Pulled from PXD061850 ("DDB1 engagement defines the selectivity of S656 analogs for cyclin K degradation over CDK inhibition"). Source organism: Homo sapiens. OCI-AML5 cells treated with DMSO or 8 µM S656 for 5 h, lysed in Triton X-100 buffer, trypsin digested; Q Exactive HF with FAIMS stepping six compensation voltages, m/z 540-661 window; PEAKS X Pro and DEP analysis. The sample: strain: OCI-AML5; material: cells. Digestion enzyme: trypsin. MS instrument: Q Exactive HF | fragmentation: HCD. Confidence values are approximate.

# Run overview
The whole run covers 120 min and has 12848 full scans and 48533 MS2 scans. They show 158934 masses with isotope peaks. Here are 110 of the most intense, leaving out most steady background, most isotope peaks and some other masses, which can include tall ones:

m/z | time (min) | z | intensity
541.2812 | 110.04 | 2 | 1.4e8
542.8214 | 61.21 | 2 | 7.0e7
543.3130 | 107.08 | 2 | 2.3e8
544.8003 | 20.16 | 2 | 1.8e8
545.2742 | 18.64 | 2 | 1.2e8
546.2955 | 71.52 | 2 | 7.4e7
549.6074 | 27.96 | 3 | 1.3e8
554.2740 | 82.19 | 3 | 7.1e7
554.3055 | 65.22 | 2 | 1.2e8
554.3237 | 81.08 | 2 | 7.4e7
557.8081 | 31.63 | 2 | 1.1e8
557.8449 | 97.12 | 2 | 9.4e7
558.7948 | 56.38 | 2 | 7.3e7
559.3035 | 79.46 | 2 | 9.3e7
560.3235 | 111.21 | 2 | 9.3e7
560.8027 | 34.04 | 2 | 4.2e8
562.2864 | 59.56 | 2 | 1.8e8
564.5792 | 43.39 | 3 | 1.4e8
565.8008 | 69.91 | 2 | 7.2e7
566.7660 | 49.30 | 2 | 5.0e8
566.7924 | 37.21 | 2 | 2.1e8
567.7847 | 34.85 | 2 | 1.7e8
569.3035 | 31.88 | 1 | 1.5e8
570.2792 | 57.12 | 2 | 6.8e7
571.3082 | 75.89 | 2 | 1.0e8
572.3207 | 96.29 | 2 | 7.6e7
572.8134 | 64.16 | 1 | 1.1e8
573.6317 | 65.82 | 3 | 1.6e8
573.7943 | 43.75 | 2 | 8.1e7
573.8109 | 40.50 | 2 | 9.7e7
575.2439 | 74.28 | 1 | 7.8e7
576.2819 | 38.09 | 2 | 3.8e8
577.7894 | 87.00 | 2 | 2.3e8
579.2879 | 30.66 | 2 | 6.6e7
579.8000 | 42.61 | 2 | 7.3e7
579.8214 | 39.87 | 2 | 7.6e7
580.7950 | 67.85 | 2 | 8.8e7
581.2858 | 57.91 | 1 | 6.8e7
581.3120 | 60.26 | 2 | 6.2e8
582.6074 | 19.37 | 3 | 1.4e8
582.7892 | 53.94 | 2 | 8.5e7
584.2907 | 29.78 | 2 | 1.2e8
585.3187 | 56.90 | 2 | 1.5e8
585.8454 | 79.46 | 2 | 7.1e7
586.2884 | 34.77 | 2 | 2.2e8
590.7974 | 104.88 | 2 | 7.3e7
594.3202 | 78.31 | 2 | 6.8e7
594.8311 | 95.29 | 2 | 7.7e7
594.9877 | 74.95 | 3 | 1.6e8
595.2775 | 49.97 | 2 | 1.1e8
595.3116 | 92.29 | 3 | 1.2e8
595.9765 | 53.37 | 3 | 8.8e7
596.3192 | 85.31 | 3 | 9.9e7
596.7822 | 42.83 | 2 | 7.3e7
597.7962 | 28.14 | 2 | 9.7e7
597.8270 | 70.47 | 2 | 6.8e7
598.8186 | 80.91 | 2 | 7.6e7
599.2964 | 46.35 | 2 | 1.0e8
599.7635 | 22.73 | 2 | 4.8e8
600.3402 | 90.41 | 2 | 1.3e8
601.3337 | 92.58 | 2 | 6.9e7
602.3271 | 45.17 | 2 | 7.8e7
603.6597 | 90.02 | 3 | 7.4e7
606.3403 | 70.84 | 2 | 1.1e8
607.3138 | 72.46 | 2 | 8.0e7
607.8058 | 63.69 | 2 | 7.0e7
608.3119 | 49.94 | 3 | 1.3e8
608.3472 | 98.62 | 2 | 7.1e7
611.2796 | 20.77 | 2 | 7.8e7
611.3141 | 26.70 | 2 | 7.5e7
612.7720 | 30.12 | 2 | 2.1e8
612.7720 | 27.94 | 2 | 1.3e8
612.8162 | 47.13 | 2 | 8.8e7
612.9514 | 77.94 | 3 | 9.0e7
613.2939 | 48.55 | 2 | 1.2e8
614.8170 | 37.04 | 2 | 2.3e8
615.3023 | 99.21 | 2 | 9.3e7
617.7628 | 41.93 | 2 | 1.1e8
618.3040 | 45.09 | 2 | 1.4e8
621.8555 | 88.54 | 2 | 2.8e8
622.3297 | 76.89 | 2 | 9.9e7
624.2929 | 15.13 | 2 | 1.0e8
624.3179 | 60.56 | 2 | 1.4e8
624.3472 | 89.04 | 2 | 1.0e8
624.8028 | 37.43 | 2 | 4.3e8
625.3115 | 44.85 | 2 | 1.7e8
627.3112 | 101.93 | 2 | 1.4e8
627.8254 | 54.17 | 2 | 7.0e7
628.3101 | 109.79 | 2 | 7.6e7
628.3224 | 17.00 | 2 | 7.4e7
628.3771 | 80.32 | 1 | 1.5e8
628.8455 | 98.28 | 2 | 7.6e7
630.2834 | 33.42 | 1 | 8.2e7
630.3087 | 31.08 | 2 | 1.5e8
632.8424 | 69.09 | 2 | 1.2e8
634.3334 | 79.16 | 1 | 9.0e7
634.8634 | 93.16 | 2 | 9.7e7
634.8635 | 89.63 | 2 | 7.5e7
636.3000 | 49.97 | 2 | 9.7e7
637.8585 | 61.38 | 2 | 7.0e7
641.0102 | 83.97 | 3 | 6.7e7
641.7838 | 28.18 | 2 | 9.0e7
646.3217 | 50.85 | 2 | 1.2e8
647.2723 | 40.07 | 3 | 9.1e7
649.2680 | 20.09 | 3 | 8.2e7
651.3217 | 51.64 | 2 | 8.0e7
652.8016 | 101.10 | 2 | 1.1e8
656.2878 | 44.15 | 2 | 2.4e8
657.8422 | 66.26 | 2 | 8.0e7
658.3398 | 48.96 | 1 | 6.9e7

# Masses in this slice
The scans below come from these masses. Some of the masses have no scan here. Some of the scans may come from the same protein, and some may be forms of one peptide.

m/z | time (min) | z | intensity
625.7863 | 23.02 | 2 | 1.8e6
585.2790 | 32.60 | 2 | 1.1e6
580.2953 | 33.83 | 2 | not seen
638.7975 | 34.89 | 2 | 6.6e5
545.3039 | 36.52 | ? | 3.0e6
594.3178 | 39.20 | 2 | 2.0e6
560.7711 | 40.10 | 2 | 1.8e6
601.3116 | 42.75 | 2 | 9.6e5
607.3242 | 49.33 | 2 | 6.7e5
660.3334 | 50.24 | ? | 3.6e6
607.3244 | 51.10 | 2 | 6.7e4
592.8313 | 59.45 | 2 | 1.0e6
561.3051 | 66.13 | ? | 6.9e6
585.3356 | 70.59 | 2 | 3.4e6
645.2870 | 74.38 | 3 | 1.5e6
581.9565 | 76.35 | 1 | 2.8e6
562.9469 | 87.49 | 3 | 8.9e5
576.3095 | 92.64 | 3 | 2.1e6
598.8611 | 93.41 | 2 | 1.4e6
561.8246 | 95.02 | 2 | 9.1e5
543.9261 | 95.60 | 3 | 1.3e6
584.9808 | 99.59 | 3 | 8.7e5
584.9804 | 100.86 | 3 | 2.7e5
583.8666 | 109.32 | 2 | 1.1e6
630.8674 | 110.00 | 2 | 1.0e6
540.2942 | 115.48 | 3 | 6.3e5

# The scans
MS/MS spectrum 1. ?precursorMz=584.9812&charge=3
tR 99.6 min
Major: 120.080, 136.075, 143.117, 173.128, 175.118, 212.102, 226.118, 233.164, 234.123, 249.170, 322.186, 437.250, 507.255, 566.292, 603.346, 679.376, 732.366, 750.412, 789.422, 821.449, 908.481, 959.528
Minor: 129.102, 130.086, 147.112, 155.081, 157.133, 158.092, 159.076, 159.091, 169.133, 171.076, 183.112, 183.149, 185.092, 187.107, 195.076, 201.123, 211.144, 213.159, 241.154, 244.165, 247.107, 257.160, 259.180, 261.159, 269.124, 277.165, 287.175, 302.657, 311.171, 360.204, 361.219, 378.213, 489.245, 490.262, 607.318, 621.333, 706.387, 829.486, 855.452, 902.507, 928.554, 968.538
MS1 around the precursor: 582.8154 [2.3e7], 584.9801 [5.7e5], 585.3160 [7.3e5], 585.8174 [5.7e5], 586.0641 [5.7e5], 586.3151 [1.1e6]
Proposed peptide: [+26.0157]-IHTEPQLSAALEYVR [0.90]
Labelled peaks: 908.48 = y8; 175.12 = y1; 507.26 = b4; 750.41 = y6; 679.38 = y5; 732.37 = b6; 136.08 = Imm-Y; 437.25 = y3; 566.29 = y4; 226.12 = int. PQ; 821.45 = y7; 249.17 = a2; 173.13 = int. LS-CO; 489.25 = b4-H2O; 277.17 = b2; 201.12 = int. LS; 158.09 = y1-NH3; 159.08 = int. SA; 378.21 = b3; 302.66 = b5++; 257.16 = y2-NH3; 183.11 = int. LS-H2O; 360.20 = b3-H2O

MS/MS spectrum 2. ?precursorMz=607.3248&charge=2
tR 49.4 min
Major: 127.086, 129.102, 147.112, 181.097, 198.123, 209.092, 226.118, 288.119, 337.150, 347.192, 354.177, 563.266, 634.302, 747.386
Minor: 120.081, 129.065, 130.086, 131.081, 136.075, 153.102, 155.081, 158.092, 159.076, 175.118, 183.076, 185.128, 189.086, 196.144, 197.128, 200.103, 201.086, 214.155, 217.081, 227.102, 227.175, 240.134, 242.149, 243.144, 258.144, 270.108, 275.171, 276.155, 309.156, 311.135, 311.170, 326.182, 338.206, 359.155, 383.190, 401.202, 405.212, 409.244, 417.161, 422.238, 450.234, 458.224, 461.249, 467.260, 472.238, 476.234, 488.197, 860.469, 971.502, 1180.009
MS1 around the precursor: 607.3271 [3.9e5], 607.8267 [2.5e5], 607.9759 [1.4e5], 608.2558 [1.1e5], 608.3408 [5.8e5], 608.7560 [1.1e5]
Proposed peptide: [+26.0157]-QAQILASEAEK [0.85]
Labelled peaks: 226.12 = b2; 198.12 = a2; 634.30 = y6; 129.10 = y1-H2O; 747.39 = y7; 127.09 = a1; 337.15 = b3-NH3; 147.11 = y1; 209.09 = b2-NH3; 563.27 = y5; 354.18 = b3; 347.19 = y3; 288.12 = int. ASE; 258.14 = y2-H2O; 130.09 = y1-NH3; 276.16 = y2; 860.47 = y8; 155.08 = b1; 201.09 = int. EA; 183.08 = int. EA-H2O; 359.16 = int. ASEA; 217.08 = int. SE; 270.11 = int. ASE-H2O; 214.16 = int. QI-CO; 200.10 = int. AQ; 131.08 = int. AS-CO; 467.26 = b4; 476.23 = y4; 242.15 = int. QI; 227.18 = int. IL; 159.08 = int. AS; 326.18 = a3; 458.22 = y4-H2O; 971.50 = y9-NH3; 185.13 = int. LA; 401.20 = int. LASE; 417.16 = int. SEAE; 189.09 = int. SE-CO; 450.23 = b4-NH3

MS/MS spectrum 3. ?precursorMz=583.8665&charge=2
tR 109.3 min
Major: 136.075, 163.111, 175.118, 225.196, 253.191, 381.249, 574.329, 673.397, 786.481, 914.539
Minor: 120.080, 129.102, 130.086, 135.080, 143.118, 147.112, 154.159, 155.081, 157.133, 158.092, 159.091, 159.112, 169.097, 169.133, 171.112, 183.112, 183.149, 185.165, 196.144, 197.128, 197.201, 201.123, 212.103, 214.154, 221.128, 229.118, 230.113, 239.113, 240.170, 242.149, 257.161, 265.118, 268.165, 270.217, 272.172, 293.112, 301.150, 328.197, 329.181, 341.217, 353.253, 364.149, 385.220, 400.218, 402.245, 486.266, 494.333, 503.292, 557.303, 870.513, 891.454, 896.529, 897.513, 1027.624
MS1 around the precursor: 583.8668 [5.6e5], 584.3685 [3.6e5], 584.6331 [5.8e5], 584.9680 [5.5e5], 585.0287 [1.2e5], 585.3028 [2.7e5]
Proposed peptide: [+26.0157]-ILQLVATGAVR [0.85]
Labelled peaks: 225.20 = a2; 914.54 = y9; 786.48 = y8; 673.40 = y7; 253.19 = b2; 574.33 = y6; 381.25 = b3; 175.12 = y1; 897.51 = y9-NH3; 503.29 = y5; 402.25 = y4; 242.15 = int. LQ; 257.16 = y2-NH3; 896.53 = y9-H2O; 214.15 = int. LQ-CO; 301.15 = int. ATGA; 494.33 = b4; 341.22 = int. QLV; 143.12 = int. VA-CO; 486.27 = y5-NH3; 385.22 = y4-NH3; 158.09 = y1-NH3; 353.25 = a3; 171.11 = int. VA; 230.11 = int. ATG; 1027.62 = y10; 212.10 = int. ATG-H2O; 557.30 = y6-NH3; 329.18 = int. VATG; 328.20 = y3-NH3

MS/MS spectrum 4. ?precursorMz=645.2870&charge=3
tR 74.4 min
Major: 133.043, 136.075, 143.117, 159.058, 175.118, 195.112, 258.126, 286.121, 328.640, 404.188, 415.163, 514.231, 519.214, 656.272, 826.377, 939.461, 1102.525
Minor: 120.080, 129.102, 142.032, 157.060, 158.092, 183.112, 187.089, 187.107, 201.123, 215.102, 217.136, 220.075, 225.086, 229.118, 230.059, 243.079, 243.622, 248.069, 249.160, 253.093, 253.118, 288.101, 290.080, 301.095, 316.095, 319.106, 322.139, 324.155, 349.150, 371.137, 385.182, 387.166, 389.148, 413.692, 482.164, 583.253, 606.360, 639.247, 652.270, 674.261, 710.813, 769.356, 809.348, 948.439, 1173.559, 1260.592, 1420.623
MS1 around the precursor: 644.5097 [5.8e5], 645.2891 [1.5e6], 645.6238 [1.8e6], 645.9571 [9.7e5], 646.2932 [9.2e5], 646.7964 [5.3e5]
Proposed peptide: [+26.0157]-VC[+57.0215]EVC[+57.0215]SAYLGLHDNDR [0.90]
Labelled peaks: 826.38 = y7; 136.08 = Imm-Y; 258.13 = a2; 175.12 = y1; 415.16 = b3; 286.12 = b2; 939.46 = y8; 404.19 = y3; 656.27 = y5; 133.04 = Imm-C(cam); 519.21 = y4; 514.23 = b4; 328.64 = y5++; 1102.53 = y9; 301.10 = int. C[+57.0215]SA-H2O; 201.12 = int. EV-CO; 319.11 = int. C[+57.0215]SA; 1260.59 = y11; 1173.56 = y10; 769.36 = y6; 248.07 = int. C[+57.0215]S; 230.06 = int. C[+57.0215]S-H2O; 809.35 = y7-NH3; 413.69 = y7++; 639.25 = y5-NH3; 253.09 = int. HD; 482.16 = int. HDND; 1420.62 = y12; 158.09 = y1-NH3; 220.08 = int. C[+57.0215]S-CO; 371.14 = int. C[+57.0215]EV-H2O; 290.08 = int. C[+57.0215]E; 710.81 = y12++; 387.17 = a3; 322.14 = int. SAY; 389.15 = int. C[+57.0215]EV; 229.12 = int. EV; 385.18 = y6++; 674.26 = b5

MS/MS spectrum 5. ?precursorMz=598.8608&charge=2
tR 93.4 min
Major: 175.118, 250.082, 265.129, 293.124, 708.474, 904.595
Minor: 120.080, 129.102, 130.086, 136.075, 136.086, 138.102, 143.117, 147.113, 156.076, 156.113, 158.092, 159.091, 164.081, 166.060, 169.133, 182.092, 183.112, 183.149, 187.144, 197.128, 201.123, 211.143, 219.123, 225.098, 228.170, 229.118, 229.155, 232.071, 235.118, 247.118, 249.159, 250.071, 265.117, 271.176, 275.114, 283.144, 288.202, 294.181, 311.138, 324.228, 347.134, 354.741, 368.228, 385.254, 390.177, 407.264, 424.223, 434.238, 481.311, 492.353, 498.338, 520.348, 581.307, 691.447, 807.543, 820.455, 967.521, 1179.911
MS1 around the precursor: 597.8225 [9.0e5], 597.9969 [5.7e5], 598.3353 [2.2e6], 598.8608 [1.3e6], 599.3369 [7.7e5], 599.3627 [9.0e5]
Proposed peptide: [+26.0157]-EHPVPLLPIR [0.85]
Labelled peaks: 904.60 = y8; 265.13 = a2; 293.12 = b2; 175.12 = y1; 708.47 = y6; 271.18 = y2-NH3; 211.14 = int. PL; 368.23 = y3-NH3; 183.15 = int. PL-CO; 169.13 = int. PV-CO; 324.23 = int. PLL; 385.25 = y3; 691.45 = y6-NH3; 197.13 = int. PV; 158.09 = y1-NH3; 275.11 = b2-H2O; 807.54 = y7; 354.74 = y6++; 520.35 = int. PVPLL; 407.26 = int. PVPL; 288.20 = y2; 481.31 = y4-NH3; 294.18 = int. PVP; 235.12 = int. HP; 498.34 = y4; 390.18 = b3

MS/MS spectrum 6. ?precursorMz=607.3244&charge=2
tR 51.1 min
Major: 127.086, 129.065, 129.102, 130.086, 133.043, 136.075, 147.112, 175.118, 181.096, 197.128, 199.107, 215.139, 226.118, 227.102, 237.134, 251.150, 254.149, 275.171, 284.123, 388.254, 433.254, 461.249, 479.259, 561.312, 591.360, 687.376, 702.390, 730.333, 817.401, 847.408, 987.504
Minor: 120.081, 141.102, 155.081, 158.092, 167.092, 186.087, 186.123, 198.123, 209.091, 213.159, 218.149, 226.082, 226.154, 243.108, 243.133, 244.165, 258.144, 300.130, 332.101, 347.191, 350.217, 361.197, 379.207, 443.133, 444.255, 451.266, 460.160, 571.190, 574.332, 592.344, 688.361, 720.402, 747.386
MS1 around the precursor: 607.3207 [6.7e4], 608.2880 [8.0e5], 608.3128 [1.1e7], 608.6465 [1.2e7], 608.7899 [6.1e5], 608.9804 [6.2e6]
Same precursor as scan 2, but 2 min later. Recurring here: scan 2's b1, b2, y1, y3 and y7.
Proposed peptide: [+26.0157]-QAQILASEAEK [0.90]
Labelled peaks: 129.10 = y1-H2O; 147.11 = y1; 130.09 = y1-NH3; 226.12 = b2; 127.09 = a1; 198.12 = a2; 209.09 = b2-NH3; 720.40 = b7-H2O; 347.19 = y3; 747.39 = y7; 258.14 = y2-H2O; 155.08 = b1

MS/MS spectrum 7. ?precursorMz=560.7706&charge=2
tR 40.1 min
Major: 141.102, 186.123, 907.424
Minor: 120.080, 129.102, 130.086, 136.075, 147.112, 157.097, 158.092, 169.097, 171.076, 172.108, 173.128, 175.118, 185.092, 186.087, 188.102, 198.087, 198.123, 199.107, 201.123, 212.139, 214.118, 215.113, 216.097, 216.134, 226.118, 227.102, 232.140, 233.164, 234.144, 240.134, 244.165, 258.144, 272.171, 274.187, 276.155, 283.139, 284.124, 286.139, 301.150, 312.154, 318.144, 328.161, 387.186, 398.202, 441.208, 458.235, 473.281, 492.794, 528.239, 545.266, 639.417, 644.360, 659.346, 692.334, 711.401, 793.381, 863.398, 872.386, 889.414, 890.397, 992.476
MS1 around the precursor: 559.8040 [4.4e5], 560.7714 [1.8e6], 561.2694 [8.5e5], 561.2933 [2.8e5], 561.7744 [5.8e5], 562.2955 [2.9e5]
Proposed peptide: [+57.0215]-GVNTFSPEGR [0.70]
Labelled peaks: 186.12 = a2; 907.42 = y8; 545.27 = y5; 692.33 = y6; 214.12 = b2; 120.08 = Imm-F; 232.14 = y2; 175.12 = y1; 458.24 = y4; 793.38 = y7; 441.21 = y4-NH3; 890.40 = y8-NH3; 216.10 = int. NT; 157.10 = int. SP-CO; 227.10 = int. PE; 185.09 = int. SP; 158.09 = y1-NH3; 188.10 = int. NT-CO; 528.24 = y5-NH3; 198.09 = int. NT-H2O; 199.11 = int. PE-CO; 215.11 = y2-NH3; 284.12 = int. PEG; 328.16 = b3

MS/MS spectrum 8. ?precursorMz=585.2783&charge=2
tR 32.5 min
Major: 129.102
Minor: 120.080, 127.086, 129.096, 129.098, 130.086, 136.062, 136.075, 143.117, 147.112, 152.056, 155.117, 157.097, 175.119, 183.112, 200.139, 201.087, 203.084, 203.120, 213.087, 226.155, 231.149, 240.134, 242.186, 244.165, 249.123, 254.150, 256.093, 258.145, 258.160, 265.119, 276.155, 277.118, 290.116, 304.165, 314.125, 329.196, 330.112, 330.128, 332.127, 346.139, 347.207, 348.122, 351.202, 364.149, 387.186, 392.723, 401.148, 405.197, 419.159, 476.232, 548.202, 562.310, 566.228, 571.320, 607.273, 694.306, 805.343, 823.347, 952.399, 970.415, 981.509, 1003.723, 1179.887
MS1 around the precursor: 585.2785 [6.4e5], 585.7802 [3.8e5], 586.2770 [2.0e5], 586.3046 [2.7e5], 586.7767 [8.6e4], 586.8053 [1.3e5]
Proposed peptide: AKFESMAEEK [0.99]
Labelled peaks: 129.10 = y1-H2O; 970.42 = y8; 200.14 = b2; 258.15 = y2-H2O; 694.31 = y6; 130.09 = y1-NH3; 120.08 = Imm-F; 147.11 = y1; 276.16 = y2; 823.35 = y7; 387.19 = y3-H2O; 476.23 = y4; 364.15 = int. FES; 347.21 = b3; 419.16 = int. ESMA; 346.14 = int. FES-H2O; 330.11 = int. ESM-H2O; 405.20 = y3; 290.12 = int. SMA; 607.27 = y5; 329.20 = b3-H2O; 183.11 = b2-NH3; 348.12 = int. ESM; 805.34 = y7-H2O; 330.13 = int. AEE; 332.13 = int. MAE; 952.40 = y8-H2O

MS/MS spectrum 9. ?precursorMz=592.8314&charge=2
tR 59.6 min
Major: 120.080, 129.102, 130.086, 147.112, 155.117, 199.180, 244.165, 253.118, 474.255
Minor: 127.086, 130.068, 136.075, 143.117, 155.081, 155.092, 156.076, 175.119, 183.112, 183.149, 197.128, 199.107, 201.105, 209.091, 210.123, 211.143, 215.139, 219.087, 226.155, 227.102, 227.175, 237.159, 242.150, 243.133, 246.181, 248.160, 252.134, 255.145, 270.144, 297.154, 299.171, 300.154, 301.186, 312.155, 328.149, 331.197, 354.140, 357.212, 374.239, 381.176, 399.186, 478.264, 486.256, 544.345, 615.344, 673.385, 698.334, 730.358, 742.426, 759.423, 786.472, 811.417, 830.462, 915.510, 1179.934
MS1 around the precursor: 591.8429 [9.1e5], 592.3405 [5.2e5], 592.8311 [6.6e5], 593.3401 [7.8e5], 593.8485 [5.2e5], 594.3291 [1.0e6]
Proposed peptide: [+26.0157]-DKELEGLQVK [0.85]
Labelled peaks: 129.10 = y1-H2O; 147.11 = y1; 130.09 = y1-NH3; 253.12 = b2-NH3; 246.18 = y2; 399.19 = b3; 252.13 = b2-H2O; 786.47 = y7; 270.14 = b2; 915.51 = y8; 299.17 = int. GLQ; 698.33 = b6; 811.42 = b7; 544.35 = y5; 242.15 = a2; 312.16 = b5-H2O++; 381.18 = b3-H2O; 357.21 = y3-NH3; 374.24 = y3; 300.15 = int. LEG; 673.39 = y6

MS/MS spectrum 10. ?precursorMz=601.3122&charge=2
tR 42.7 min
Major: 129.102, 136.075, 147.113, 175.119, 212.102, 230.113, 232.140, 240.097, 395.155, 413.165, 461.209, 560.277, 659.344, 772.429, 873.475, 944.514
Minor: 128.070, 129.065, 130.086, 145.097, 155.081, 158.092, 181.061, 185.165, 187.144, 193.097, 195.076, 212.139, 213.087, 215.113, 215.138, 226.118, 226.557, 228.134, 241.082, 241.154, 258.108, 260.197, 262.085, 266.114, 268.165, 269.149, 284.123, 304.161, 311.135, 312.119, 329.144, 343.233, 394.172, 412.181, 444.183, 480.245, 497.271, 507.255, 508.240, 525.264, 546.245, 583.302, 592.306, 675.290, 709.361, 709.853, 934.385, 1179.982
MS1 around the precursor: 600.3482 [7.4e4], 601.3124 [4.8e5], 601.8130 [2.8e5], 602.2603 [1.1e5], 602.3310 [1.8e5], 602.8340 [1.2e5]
Proposed peptide: QEATLVVGGDGR [0.99]
Labelled peaks: 560.28 = y6; 232.14 = y2; 659.34 = y7; 944.51 = y10; 461.21 = y5; 175.12 = y1; 772.43 = y8; 873.48 = y9; 230.11 = a2; 413.17 = b4-NH3; 240.10 = b2-H2O; 312.12 = b3-NH3; 158.09 = y1-NH3; 258.11 = b2; 241.08 = b2-NH3; 444.18 = y5-NH3; 311.14 = b3-H2O; 215.14 = int. TL; 329.14 = b3; 187.14 = int. TL-CO; 525.26 = b5-H2O; 592.31 = p-H2O++; 412.18 = b4-H2O; 215.11 = y2-NH3

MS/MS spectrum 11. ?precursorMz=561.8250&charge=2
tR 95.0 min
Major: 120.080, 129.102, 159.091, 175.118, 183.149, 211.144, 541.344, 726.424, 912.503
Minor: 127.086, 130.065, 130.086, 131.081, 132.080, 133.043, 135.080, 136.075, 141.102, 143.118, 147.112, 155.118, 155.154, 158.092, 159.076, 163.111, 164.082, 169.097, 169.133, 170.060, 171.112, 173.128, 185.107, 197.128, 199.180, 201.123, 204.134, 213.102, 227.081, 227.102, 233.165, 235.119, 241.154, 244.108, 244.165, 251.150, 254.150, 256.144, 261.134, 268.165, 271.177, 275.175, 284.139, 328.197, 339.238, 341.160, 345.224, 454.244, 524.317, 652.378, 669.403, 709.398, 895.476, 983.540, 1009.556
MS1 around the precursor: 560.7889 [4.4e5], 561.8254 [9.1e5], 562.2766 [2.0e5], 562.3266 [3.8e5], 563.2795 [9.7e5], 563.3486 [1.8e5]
Proposed peptide: [+26.0157]-LAWGQPVGLR [0.85]
Labelled peaks: 183.15 = a2; 726.42 = y7; 912.50 = y8; 159.09 = Imm-W; 541.34 = y5; 211.14 = b2; 175.12 = y1; 524.32 = y5-NH3; 169.13 = int. PV-CO; 143.12 = int. GL-CO; 454.24 = b4; 197.13 = int. PV; 158.09 = y1-NH3; 345.22 = y3; 709.40 = y7-NH3; 254.15 = int. PVG; 328.20 = y3-NH3; 244.11 = int. WG; 669.40 = y6; 895.48 = y8-NH3; 171.11 = int. GL; 271.18 = y5++; 652.38 = y6-NH3; 983.54 = y9

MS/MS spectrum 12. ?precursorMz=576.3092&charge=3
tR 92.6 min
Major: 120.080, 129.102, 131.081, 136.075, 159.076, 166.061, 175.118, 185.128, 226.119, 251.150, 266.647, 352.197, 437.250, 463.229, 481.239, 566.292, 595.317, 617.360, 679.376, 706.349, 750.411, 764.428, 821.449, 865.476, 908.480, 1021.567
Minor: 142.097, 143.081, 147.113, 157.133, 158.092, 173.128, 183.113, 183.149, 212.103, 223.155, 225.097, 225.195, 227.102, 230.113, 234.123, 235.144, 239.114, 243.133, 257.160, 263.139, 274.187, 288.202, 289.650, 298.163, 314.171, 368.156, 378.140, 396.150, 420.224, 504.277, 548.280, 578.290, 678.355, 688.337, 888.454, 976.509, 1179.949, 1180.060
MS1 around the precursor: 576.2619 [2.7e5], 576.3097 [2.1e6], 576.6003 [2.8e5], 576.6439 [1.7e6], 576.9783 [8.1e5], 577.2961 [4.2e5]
Relative to scan 1, this peptide measures about 26.02 Da lighter. The peaks in common include scan 1's y1, y3, y4, y5, y6, y7 and y8. Shifted by that mass, divided by the ion's charge: that scan's b2 to 251.15, b3 to 352.20, b4 to 481.24, b5++ to 289.65, b6 to 706.35.
Proposed peptide: IHTEPQLSAALEYVR [0.99]
Labelled peaks: 706.35 = b6; 481.24 = b4; 750.41 = y6; 679.38 = y5; 175.12 = y1; 566.29 = y4; 821.45 = y7; 251.15 = b2; 437.25 = y3; 908.48 = y8; 136.08 = Imm-Y; 226.12 = int. PQ; 463.23 = b4-H2O; 352.20 = b3; 1021.57 = y9; 185.13 = int. AL; 239.11 = int. HT; 257.16 = y2-NH3; 157.13 = int. AL-CO; 230.11 = int. SAA; 314.17 = int. ALE; 368.16 = int. HTE; 263.14 = int. YV; 274.19 = y2; 243.13 = int. LE; 678.36 = a6; 688.34 = b6-H2O; 289.65 = b5++; 158.09 = y1-NH3; 143.08 = int. AA; 888.45 = b8-H2O; 420.22 = y3-NH3; 235.14 = int. YV-CO; 223.16 = a2; 212.10 = int. SAA-H2O; 227.10 = int. EP; 548.28 = y4-H2O; 578.29 = b5
Probable second peptide in the scan: SAQTFLSEIR (2+), giving 159.08 = b2; 288.20 = y2; 504.28 = y4; 617.36 = y5; 764.43 = y6; 865.48 = y7

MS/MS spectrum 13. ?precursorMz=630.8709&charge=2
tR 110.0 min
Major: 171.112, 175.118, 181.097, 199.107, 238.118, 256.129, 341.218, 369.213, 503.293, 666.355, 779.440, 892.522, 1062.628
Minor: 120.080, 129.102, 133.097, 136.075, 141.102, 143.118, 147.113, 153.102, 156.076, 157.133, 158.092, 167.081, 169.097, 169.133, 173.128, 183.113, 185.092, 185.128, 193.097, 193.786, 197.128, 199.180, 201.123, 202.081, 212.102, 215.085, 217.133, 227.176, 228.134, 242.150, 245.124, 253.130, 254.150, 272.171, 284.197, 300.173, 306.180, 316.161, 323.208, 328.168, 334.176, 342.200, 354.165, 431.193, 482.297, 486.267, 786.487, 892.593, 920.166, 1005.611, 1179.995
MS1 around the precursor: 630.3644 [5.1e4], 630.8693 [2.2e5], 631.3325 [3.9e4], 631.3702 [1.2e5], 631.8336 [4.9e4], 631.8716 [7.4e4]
Proposed peptide: [+26.0157]-ATGILLYGLASR [0.85]
Labelled peaks: 892.52 = y8; 238.12 = b3-H2O; 256.13 = b3; 779.44 = y7; 199.11 = b2; 171.11 = a2; 341.22 = a4; 666.36 = y6; 1062.63 = y10; 369.21 = b4; 181.10 = b2-H2O; 503.29 = y5; 175.12 = y1; 136.08 = Imm-Y; 334.18 = int. LYG; 199.18 = int. IL-CO; 284.20 = int. GIL; 316.16 = y3-NH3; 482.30 = b5; 227.18 = int. IL; 242.15 = int. GLA; 158.09 = y1-NH3; 1005.61 = y9; 245.12 = y2-NH3; 157.13 = int. LA-CO; 185.13 = int. LA; 228.13 = a3; 486.27 = y5-NH3

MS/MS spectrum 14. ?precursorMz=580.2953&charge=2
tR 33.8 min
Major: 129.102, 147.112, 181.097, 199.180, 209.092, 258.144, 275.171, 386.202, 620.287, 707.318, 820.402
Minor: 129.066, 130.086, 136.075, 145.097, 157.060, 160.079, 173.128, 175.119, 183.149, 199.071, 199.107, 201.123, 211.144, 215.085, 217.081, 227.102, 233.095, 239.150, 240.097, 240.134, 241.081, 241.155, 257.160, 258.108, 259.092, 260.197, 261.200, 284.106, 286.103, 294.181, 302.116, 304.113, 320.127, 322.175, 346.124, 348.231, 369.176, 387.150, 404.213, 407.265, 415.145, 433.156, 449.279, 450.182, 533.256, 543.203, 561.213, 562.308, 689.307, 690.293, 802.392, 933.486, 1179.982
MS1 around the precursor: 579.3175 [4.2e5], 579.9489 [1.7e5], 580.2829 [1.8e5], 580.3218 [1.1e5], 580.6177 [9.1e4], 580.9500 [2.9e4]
Proposed peptide: EPIISSEEQK [0.99]
Labelled peaks: 707.32 = y6; 209.09 = b2-H2O; 820.40 = y7; 129.10 = y1-H2O; 147.11 = y1; 620.29 = y5; 258.14 = y2-NH3; 275.17 = y2; 386.20 = y3-H2O; 257.16 = y2-H2O; 130.09 = y1-NH3; 183.15 = int. PI-CO; 933.49 = y8; 433.16 = int. SSEE; 404.21 = y3; 199.11 = a2; 286.10 = int. SSE-H2O; 533.26 = y4; 259.09 = int. EE; 217.08 = int. SE; 258.11 = int. EQ; 690.29 = y6-NH3; 304.11 = int. SSE; 211.14 = int. PI; 201.12 = int. IS; 346.12 = int. SEE; 227.10 = b2; 241.08 = int. EE-H2O; 689.31 = y6-H2O; 240.10 = int. EQ-H2O; 322.18 = b3-H2O; 173.13 = int. IS-CO; 802.39 = y7-H2O; 387.15 = int. EEQ; 199.07 = int. SE-H2O

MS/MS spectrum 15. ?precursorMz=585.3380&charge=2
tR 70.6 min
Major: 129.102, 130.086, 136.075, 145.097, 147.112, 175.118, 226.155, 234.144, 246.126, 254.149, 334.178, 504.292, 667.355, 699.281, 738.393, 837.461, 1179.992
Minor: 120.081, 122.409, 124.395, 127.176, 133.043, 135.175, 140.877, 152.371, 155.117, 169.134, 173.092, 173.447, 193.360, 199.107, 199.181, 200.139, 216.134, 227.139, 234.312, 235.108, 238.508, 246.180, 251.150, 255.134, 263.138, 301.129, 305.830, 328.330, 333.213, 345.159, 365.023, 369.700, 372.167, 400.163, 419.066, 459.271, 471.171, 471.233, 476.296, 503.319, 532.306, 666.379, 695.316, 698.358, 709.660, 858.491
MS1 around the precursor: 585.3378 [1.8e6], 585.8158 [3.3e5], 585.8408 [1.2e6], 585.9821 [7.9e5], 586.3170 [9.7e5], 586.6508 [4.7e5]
Proposed peptide: [+26.0157]-LNLHYAVVSK [0.90]
Labelled peaks: 129.10 = y1-H2O; 254.15 = b2; 234.14 = y2; 147.11 = y1; 738.39 = b6; 504.29 = b4; 130.09 = y1-NH3; 136.08 = Imm-Y; 667.36 = b5; 226.16 = a2; 334.18 = b5++; 837.46 = b7; 216.13 = y2-H2O; 471.23 = int. HYAV; 503.32 = y5; 369.70 = b6++; 476.30 = a4; 301.13 = int. HY; 333.21 = y3; 666.38 = y6; 235.11 = int. YA; 251.15 = int. LH; 372.17 = int. HYA

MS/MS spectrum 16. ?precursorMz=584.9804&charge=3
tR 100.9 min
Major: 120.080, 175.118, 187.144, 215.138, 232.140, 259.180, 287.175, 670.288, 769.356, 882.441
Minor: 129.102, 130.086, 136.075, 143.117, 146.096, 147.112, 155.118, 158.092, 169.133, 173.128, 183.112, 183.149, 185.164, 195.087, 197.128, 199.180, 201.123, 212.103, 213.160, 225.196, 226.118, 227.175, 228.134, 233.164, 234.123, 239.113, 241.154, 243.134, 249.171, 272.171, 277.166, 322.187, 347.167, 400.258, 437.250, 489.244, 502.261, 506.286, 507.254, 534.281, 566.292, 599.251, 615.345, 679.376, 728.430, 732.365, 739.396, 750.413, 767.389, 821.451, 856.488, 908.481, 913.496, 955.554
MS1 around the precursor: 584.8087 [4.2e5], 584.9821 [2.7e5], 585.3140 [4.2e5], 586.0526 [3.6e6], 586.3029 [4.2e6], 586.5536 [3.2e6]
Same precursor as scan 1. Shared peaks include that scan's b6, y1, y3, y4, y5, y6, y7 and y8.
Proposed peptide: [+26.0157]-IHTEPQLSAALEYVR [0.85]
Labelled peaks: 175.12 = y1; 136.08 = Imm-Y; 908.48 = y8; 507.25 = b4; 732.37 = b6; 750.41 = y6; 566.29 = y4; 679.38 = y5; 489.24 = b4-H2O; 158.09 = y1-NH3; 821.45 = y7; 437.25 = y3; 249.17 = a2; 277.17 = b2; 502.26 = b9++

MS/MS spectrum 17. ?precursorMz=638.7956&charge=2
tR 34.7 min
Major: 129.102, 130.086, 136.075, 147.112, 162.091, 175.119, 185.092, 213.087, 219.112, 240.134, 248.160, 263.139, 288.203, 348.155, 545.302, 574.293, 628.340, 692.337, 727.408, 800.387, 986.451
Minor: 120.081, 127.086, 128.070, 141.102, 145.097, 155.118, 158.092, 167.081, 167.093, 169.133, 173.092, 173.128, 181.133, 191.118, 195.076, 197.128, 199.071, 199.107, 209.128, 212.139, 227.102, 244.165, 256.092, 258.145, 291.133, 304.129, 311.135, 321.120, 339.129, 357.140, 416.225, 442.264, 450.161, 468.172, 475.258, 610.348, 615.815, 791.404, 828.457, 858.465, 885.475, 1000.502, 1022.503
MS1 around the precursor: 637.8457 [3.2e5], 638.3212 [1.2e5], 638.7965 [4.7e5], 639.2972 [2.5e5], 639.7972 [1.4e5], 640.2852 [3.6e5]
Proposed peptide: [+26.0157]-TYGEPESAGPSR [0.80]
Labelled peaks: 800.39 = y8; 263.14 = a2; 175.12 = y1; 986.45 = y10; 136.08 = Imm-Y; 574.29 = y6; 348.16 = b3; 291.13 = b2; 128.07 = b1; 158.09 = y1-NH3; 416.23 = y4

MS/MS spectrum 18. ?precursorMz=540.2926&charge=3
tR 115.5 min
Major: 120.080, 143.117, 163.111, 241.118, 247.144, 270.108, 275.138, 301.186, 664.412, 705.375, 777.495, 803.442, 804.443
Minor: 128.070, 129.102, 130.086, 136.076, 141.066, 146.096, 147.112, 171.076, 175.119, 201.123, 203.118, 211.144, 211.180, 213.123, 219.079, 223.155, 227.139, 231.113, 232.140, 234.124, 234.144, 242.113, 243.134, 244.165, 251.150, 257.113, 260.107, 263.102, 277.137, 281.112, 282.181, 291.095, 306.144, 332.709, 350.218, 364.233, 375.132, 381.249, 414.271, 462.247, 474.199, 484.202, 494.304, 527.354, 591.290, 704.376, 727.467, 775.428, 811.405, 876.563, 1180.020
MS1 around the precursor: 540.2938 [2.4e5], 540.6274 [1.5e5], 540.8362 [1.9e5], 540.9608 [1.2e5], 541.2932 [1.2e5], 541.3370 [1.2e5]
Proposed peptide: [+26.0157]-NEVDMQVLHLLGPK [0.90]
Labelled peaks: 664.41 = y6; 777.50 = y7; 301.19 = y3; 270.11 = b2; 242.11 = a2; 129.10 = y1-H2O; 527.35 = y5; 147.11 = y1; 130.09 = y1-NH3; 414.27 = y4; 876.56 = y8; 381.25 = int. LLGP; 244.17 = y2; 484.20 = b4; 364.23 = int. LHL; 332.71 = y6++; 350.22 = int. VLH; 141.07 = b1; 227.14 = y2-NH3; 375.13 = int. DMQ; 494.30 = y9-NH3++; 474.20 = int. VDMQ

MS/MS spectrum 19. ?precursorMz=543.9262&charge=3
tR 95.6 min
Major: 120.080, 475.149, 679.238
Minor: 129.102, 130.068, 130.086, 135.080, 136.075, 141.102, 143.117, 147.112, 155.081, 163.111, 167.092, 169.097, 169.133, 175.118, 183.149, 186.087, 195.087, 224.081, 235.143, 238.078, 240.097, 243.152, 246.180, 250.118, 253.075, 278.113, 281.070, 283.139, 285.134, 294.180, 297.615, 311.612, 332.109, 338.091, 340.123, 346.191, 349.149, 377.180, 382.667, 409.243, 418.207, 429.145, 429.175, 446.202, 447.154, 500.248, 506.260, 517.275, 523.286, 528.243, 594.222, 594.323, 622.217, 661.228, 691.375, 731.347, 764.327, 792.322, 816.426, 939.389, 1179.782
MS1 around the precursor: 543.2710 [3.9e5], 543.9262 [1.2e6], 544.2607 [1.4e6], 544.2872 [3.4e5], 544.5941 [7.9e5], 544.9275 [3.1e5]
Proposed peptide: C[+39.9949]HGHFGLFPANYVK [0.75]
Labelled peaks: 120.08 = Imm-F; 679.24 = b6; 475.15 = b4; 447.15 = a4; 283.14 = int. PAN; 691.38 = y6; 340.12 = b6++; 446.20 = int. PANY; 792.32 = b7; 129.10 = y1-H2O; 622.22 = b5; 136.08 = Imm-Y; 764.33 = a7; 147.11 = y1; 594.22 = a5; 594.32 = y5; 346.19 = y6++; 169.10 = int. PA; 130.09 = y1-NH3; 311.61 = b5++; 167.09 = int. HG-CO; 141.10 = int. PA-CO; 523.29 = y4; 250.12 = int. NY-CO; 278.11 = int. NY; 253.08 = a2; 195.09 = int. HG; 246.18 = y2; 186.09 = int. AN; 349.15 = int. ANY; 939.39 = b8; 338.09 = b3; 409.24 = y3; 377.18 = int. NYV; 281.07 = b2; 661.23 = b6-H2O; 238.08 = b4++; 506.26 = y4-NH3; 285.13 = int. HF

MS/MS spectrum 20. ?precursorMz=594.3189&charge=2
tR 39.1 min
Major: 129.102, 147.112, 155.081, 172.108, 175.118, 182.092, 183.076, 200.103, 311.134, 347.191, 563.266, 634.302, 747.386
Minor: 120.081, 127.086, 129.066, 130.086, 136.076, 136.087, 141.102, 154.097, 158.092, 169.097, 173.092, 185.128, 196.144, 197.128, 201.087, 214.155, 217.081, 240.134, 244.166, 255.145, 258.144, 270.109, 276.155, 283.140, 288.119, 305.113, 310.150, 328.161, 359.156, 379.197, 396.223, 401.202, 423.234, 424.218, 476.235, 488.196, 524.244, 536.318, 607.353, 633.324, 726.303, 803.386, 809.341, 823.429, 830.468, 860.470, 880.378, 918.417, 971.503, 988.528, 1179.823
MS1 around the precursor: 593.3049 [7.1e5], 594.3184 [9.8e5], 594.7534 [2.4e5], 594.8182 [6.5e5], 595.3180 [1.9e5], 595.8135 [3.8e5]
Compared with scan 6, the neutral mass is about 26.01 Da lighter. Recurring here: scan 6's y1, y3 and y7. Shifted by that mass: scan 6's b2 to 200.10.
Proposed peptide: QAQILASEAEK [0.99]
Labelled peaks: 311.13 = b3-NH3; 747.39 = y7; 634.30 = y6; 147.11 = y1; 129.10 = y1-H2O; 563.27 = y5; 182.09 = b2-H2O; 183.08 = b2-NH3; 200.10 = b2; 347.19 = y3; 172.11 = a2; 328.16 = b3; 130.09 = y1-NH3; 258.14 = y2-H2O; 860.47 = y8; 276.16 = y2; 310.15 = b3-H2O; 288.12 = int. ASE; 423.23 = b4-H2O; 201.09 = int. EA; 217.08 = int. SE; 424.22 = b4-NH3; 536.32 = b5-H2O; 988.53 = y9; 270.11 = int. ASE-H2O; 359.16 = int. ASEA; 607.35 = b6-H2O; 971.50 = y9-NH3; 401.20 = int. LASE; 173.09 = int. EA-CO; 476.24 = y4; 823.43 = b8-H2O; 185.13 = int. LA

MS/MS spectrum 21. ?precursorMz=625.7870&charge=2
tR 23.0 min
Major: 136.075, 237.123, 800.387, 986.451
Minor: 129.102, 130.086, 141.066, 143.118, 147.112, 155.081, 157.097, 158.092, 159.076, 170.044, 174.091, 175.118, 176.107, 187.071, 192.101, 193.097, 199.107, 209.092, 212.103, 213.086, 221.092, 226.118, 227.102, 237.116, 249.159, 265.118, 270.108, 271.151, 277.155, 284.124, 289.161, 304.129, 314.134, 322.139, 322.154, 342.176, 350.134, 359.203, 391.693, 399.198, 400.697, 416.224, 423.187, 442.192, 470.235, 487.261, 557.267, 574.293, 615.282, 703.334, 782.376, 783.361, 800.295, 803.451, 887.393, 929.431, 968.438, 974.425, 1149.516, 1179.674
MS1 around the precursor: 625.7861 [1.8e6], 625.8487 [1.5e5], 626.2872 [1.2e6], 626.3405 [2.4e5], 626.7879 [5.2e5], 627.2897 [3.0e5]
Proposed peptide: TYGEPESAGPSR [0.99]
Labelled peaks: 237.12 = a2; 800.39 = y8; 986.45 = y10; 136.08 = Imm-Y; 574.29 = y6; 265.12 = b2; 322.14 = b3; 703.33 = y7; 416.22 = y4; 227.10 = int. EP; 175.12 = y1; 399.20 = y4-NH3; 487.26 = y5; 783.36 = y8-NH3; 193.10 = int. YG-CO; 199.11 = int. EP-CO; 342.18 = y3-NH3; 221.09 = int. YG; 400.70 = y8++; 782.38 = y8-H2O; 187.07 = int. GE; 929.43 = y9; 304.13 = b3-H2O; 314.13 = int. PES; 968.44 = y10-H2O; 470.24 = y5-NH3; 159.08 = int. SA; 359.20 = y3; 226.12 = int. AGP; 209.09 = int. EP-H2O; 141.07 = int. SA-H2O; 284.12 = int. GEP; 557.27 = y6-NH3; 350.13 = int. YGE; 155.08 = int. GP; 1149.52 = y11; 158.09 = y1-NH3; 442.19 = int. PESAG; 391.69 = y8-H2O++

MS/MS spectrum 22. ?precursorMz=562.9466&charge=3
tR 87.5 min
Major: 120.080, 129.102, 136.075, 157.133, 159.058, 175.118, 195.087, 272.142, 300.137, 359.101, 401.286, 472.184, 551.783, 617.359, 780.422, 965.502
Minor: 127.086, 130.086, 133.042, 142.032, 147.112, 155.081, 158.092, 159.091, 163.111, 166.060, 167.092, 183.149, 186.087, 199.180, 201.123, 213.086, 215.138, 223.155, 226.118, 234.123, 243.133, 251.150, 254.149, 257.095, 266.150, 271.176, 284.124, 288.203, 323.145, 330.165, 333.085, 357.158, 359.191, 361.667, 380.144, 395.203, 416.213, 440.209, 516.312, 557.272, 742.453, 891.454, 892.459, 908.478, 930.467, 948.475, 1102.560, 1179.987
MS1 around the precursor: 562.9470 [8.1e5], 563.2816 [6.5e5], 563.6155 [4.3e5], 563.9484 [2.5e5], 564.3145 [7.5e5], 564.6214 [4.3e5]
Proposed peptide: [+26.0157]-IC[+57.0215]GDIHGQYTDLLR [0.90]
Labelled peaks: 965.50 = y8; 472.18 = b4; 175.12 = y1; 401.29 = y3; 272.14 = a2; 136.08 = Imm-Y; 780.42 = y6; 300.14 = b2; 551.78 = y9++; 617.36 = y5; 195.09 = int. HG; 1102.56 = y9; 908.48 = y7; 333.09 = int. C[+57.0215]GD; 948.48 = y8-NH3; 251.15 = int. IH; 271.18 = y2-NH3; 516.31 = y4; 186.09 = int. GQ; 288.20 = y2; 158.09 = y1-NH3; 557.27 = p-NH3+++; 361.67 = b6++; 167.09 = int. HG-CO; 133.04 = Imm-C(cam); 223.16 = int. IH-CO; 891.45 = y7-NH3; 380.14 = int. YTD; 357.16 = b3; 323.15 = int. HGQ; 330.17 = int. TDL

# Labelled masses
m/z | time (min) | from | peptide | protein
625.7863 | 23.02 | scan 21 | TYGEPESAGPSR | EMD
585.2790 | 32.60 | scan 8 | AKFESMAEEK | HCLS1
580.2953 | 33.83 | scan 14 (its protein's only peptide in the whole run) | EPIISSEEQK | CFAP298 (rests on one peptide)
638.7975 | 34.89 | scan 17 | [+26.0157]-TYGEPESAGPSR (uncertain) | EMD, if the peptide is right
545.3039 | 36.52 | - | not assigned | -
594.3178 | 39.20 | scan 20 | QAQILASEAEK | STOML2
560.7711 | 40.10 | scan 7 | [+57.0215]-GVNTFSPEGR (uncertain) | PSMA5, if the peptide is right
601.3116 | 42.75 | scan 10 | QEATLVVGGDGR | PGM1
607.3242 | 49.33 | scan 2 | [+26.0157]-QAQILASEAEK | STOML2
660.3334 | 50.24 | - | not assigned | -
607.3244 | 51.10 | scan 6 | [+26.0157]-QAQILASEAEK | STOML2
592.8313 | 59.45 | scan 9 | [+26.0157]-DKELEGLQVK | TXLNA
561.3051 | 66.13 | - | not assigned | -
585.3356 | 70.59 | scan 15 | [+26.0157]-LNLHYAVVSK | QARS1
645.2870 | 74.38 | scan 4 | [+26.0157]-VC[+57.0215]EVC[+57.0215]SAYLGLHDNDR | LUC7L2 (or a close relative)
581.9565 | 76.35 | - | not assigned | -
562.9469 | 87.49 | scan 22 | [+26.0157]-IC[+57.0215]GDIHGQYTDLLR | PPP1CB
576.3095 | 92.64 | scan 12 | IHTEPQLSAALEYVR | QARS1
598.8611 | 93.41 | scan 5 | [+26.0157]-EHPVPLLPIR | HCLS1
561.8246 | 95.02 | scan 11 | [+26.0157]-LAWGQPVGLR | QARS1
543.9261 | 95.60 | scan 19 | C[+39.9949]HGHFGLFPANYVK (uncertain) | HCLS1, if the peptide is right
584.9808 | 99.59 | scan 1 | [+26.0157]-IHTEPQLSAALEYVR | QARS1
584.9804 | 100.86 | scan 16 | [+26.0157]-IHTEPQLSAALEYVR | QARS1
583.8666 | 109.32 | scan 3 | [+26.0157]-ILQLVATGAVR | QARS1
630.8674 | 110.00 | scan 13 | [+26.0157]-ATGILLYGLASR | QARS1
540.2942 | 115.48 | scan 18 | [+26.0157]-NEVDMQVLHLLGPK | QARS1

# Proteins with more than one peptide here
- Scans 1, 3, 11, 12, 13, 15, 16 and 18: 6 peptides of Glutamine--tRNA ligase (QARS1, P47897). These scans cover residues 51-62, 81-95, 167-180, 487-496, 499-509 and 630-639 of its 775 residues.
- Scans 5 and 8: 2 peptides of Hematopoietic lineage cell-specific protein (HCLS1, P14317). These scans cover residues 240-249 and 322-331 of its 486 residues. Scan 19 may belong here too.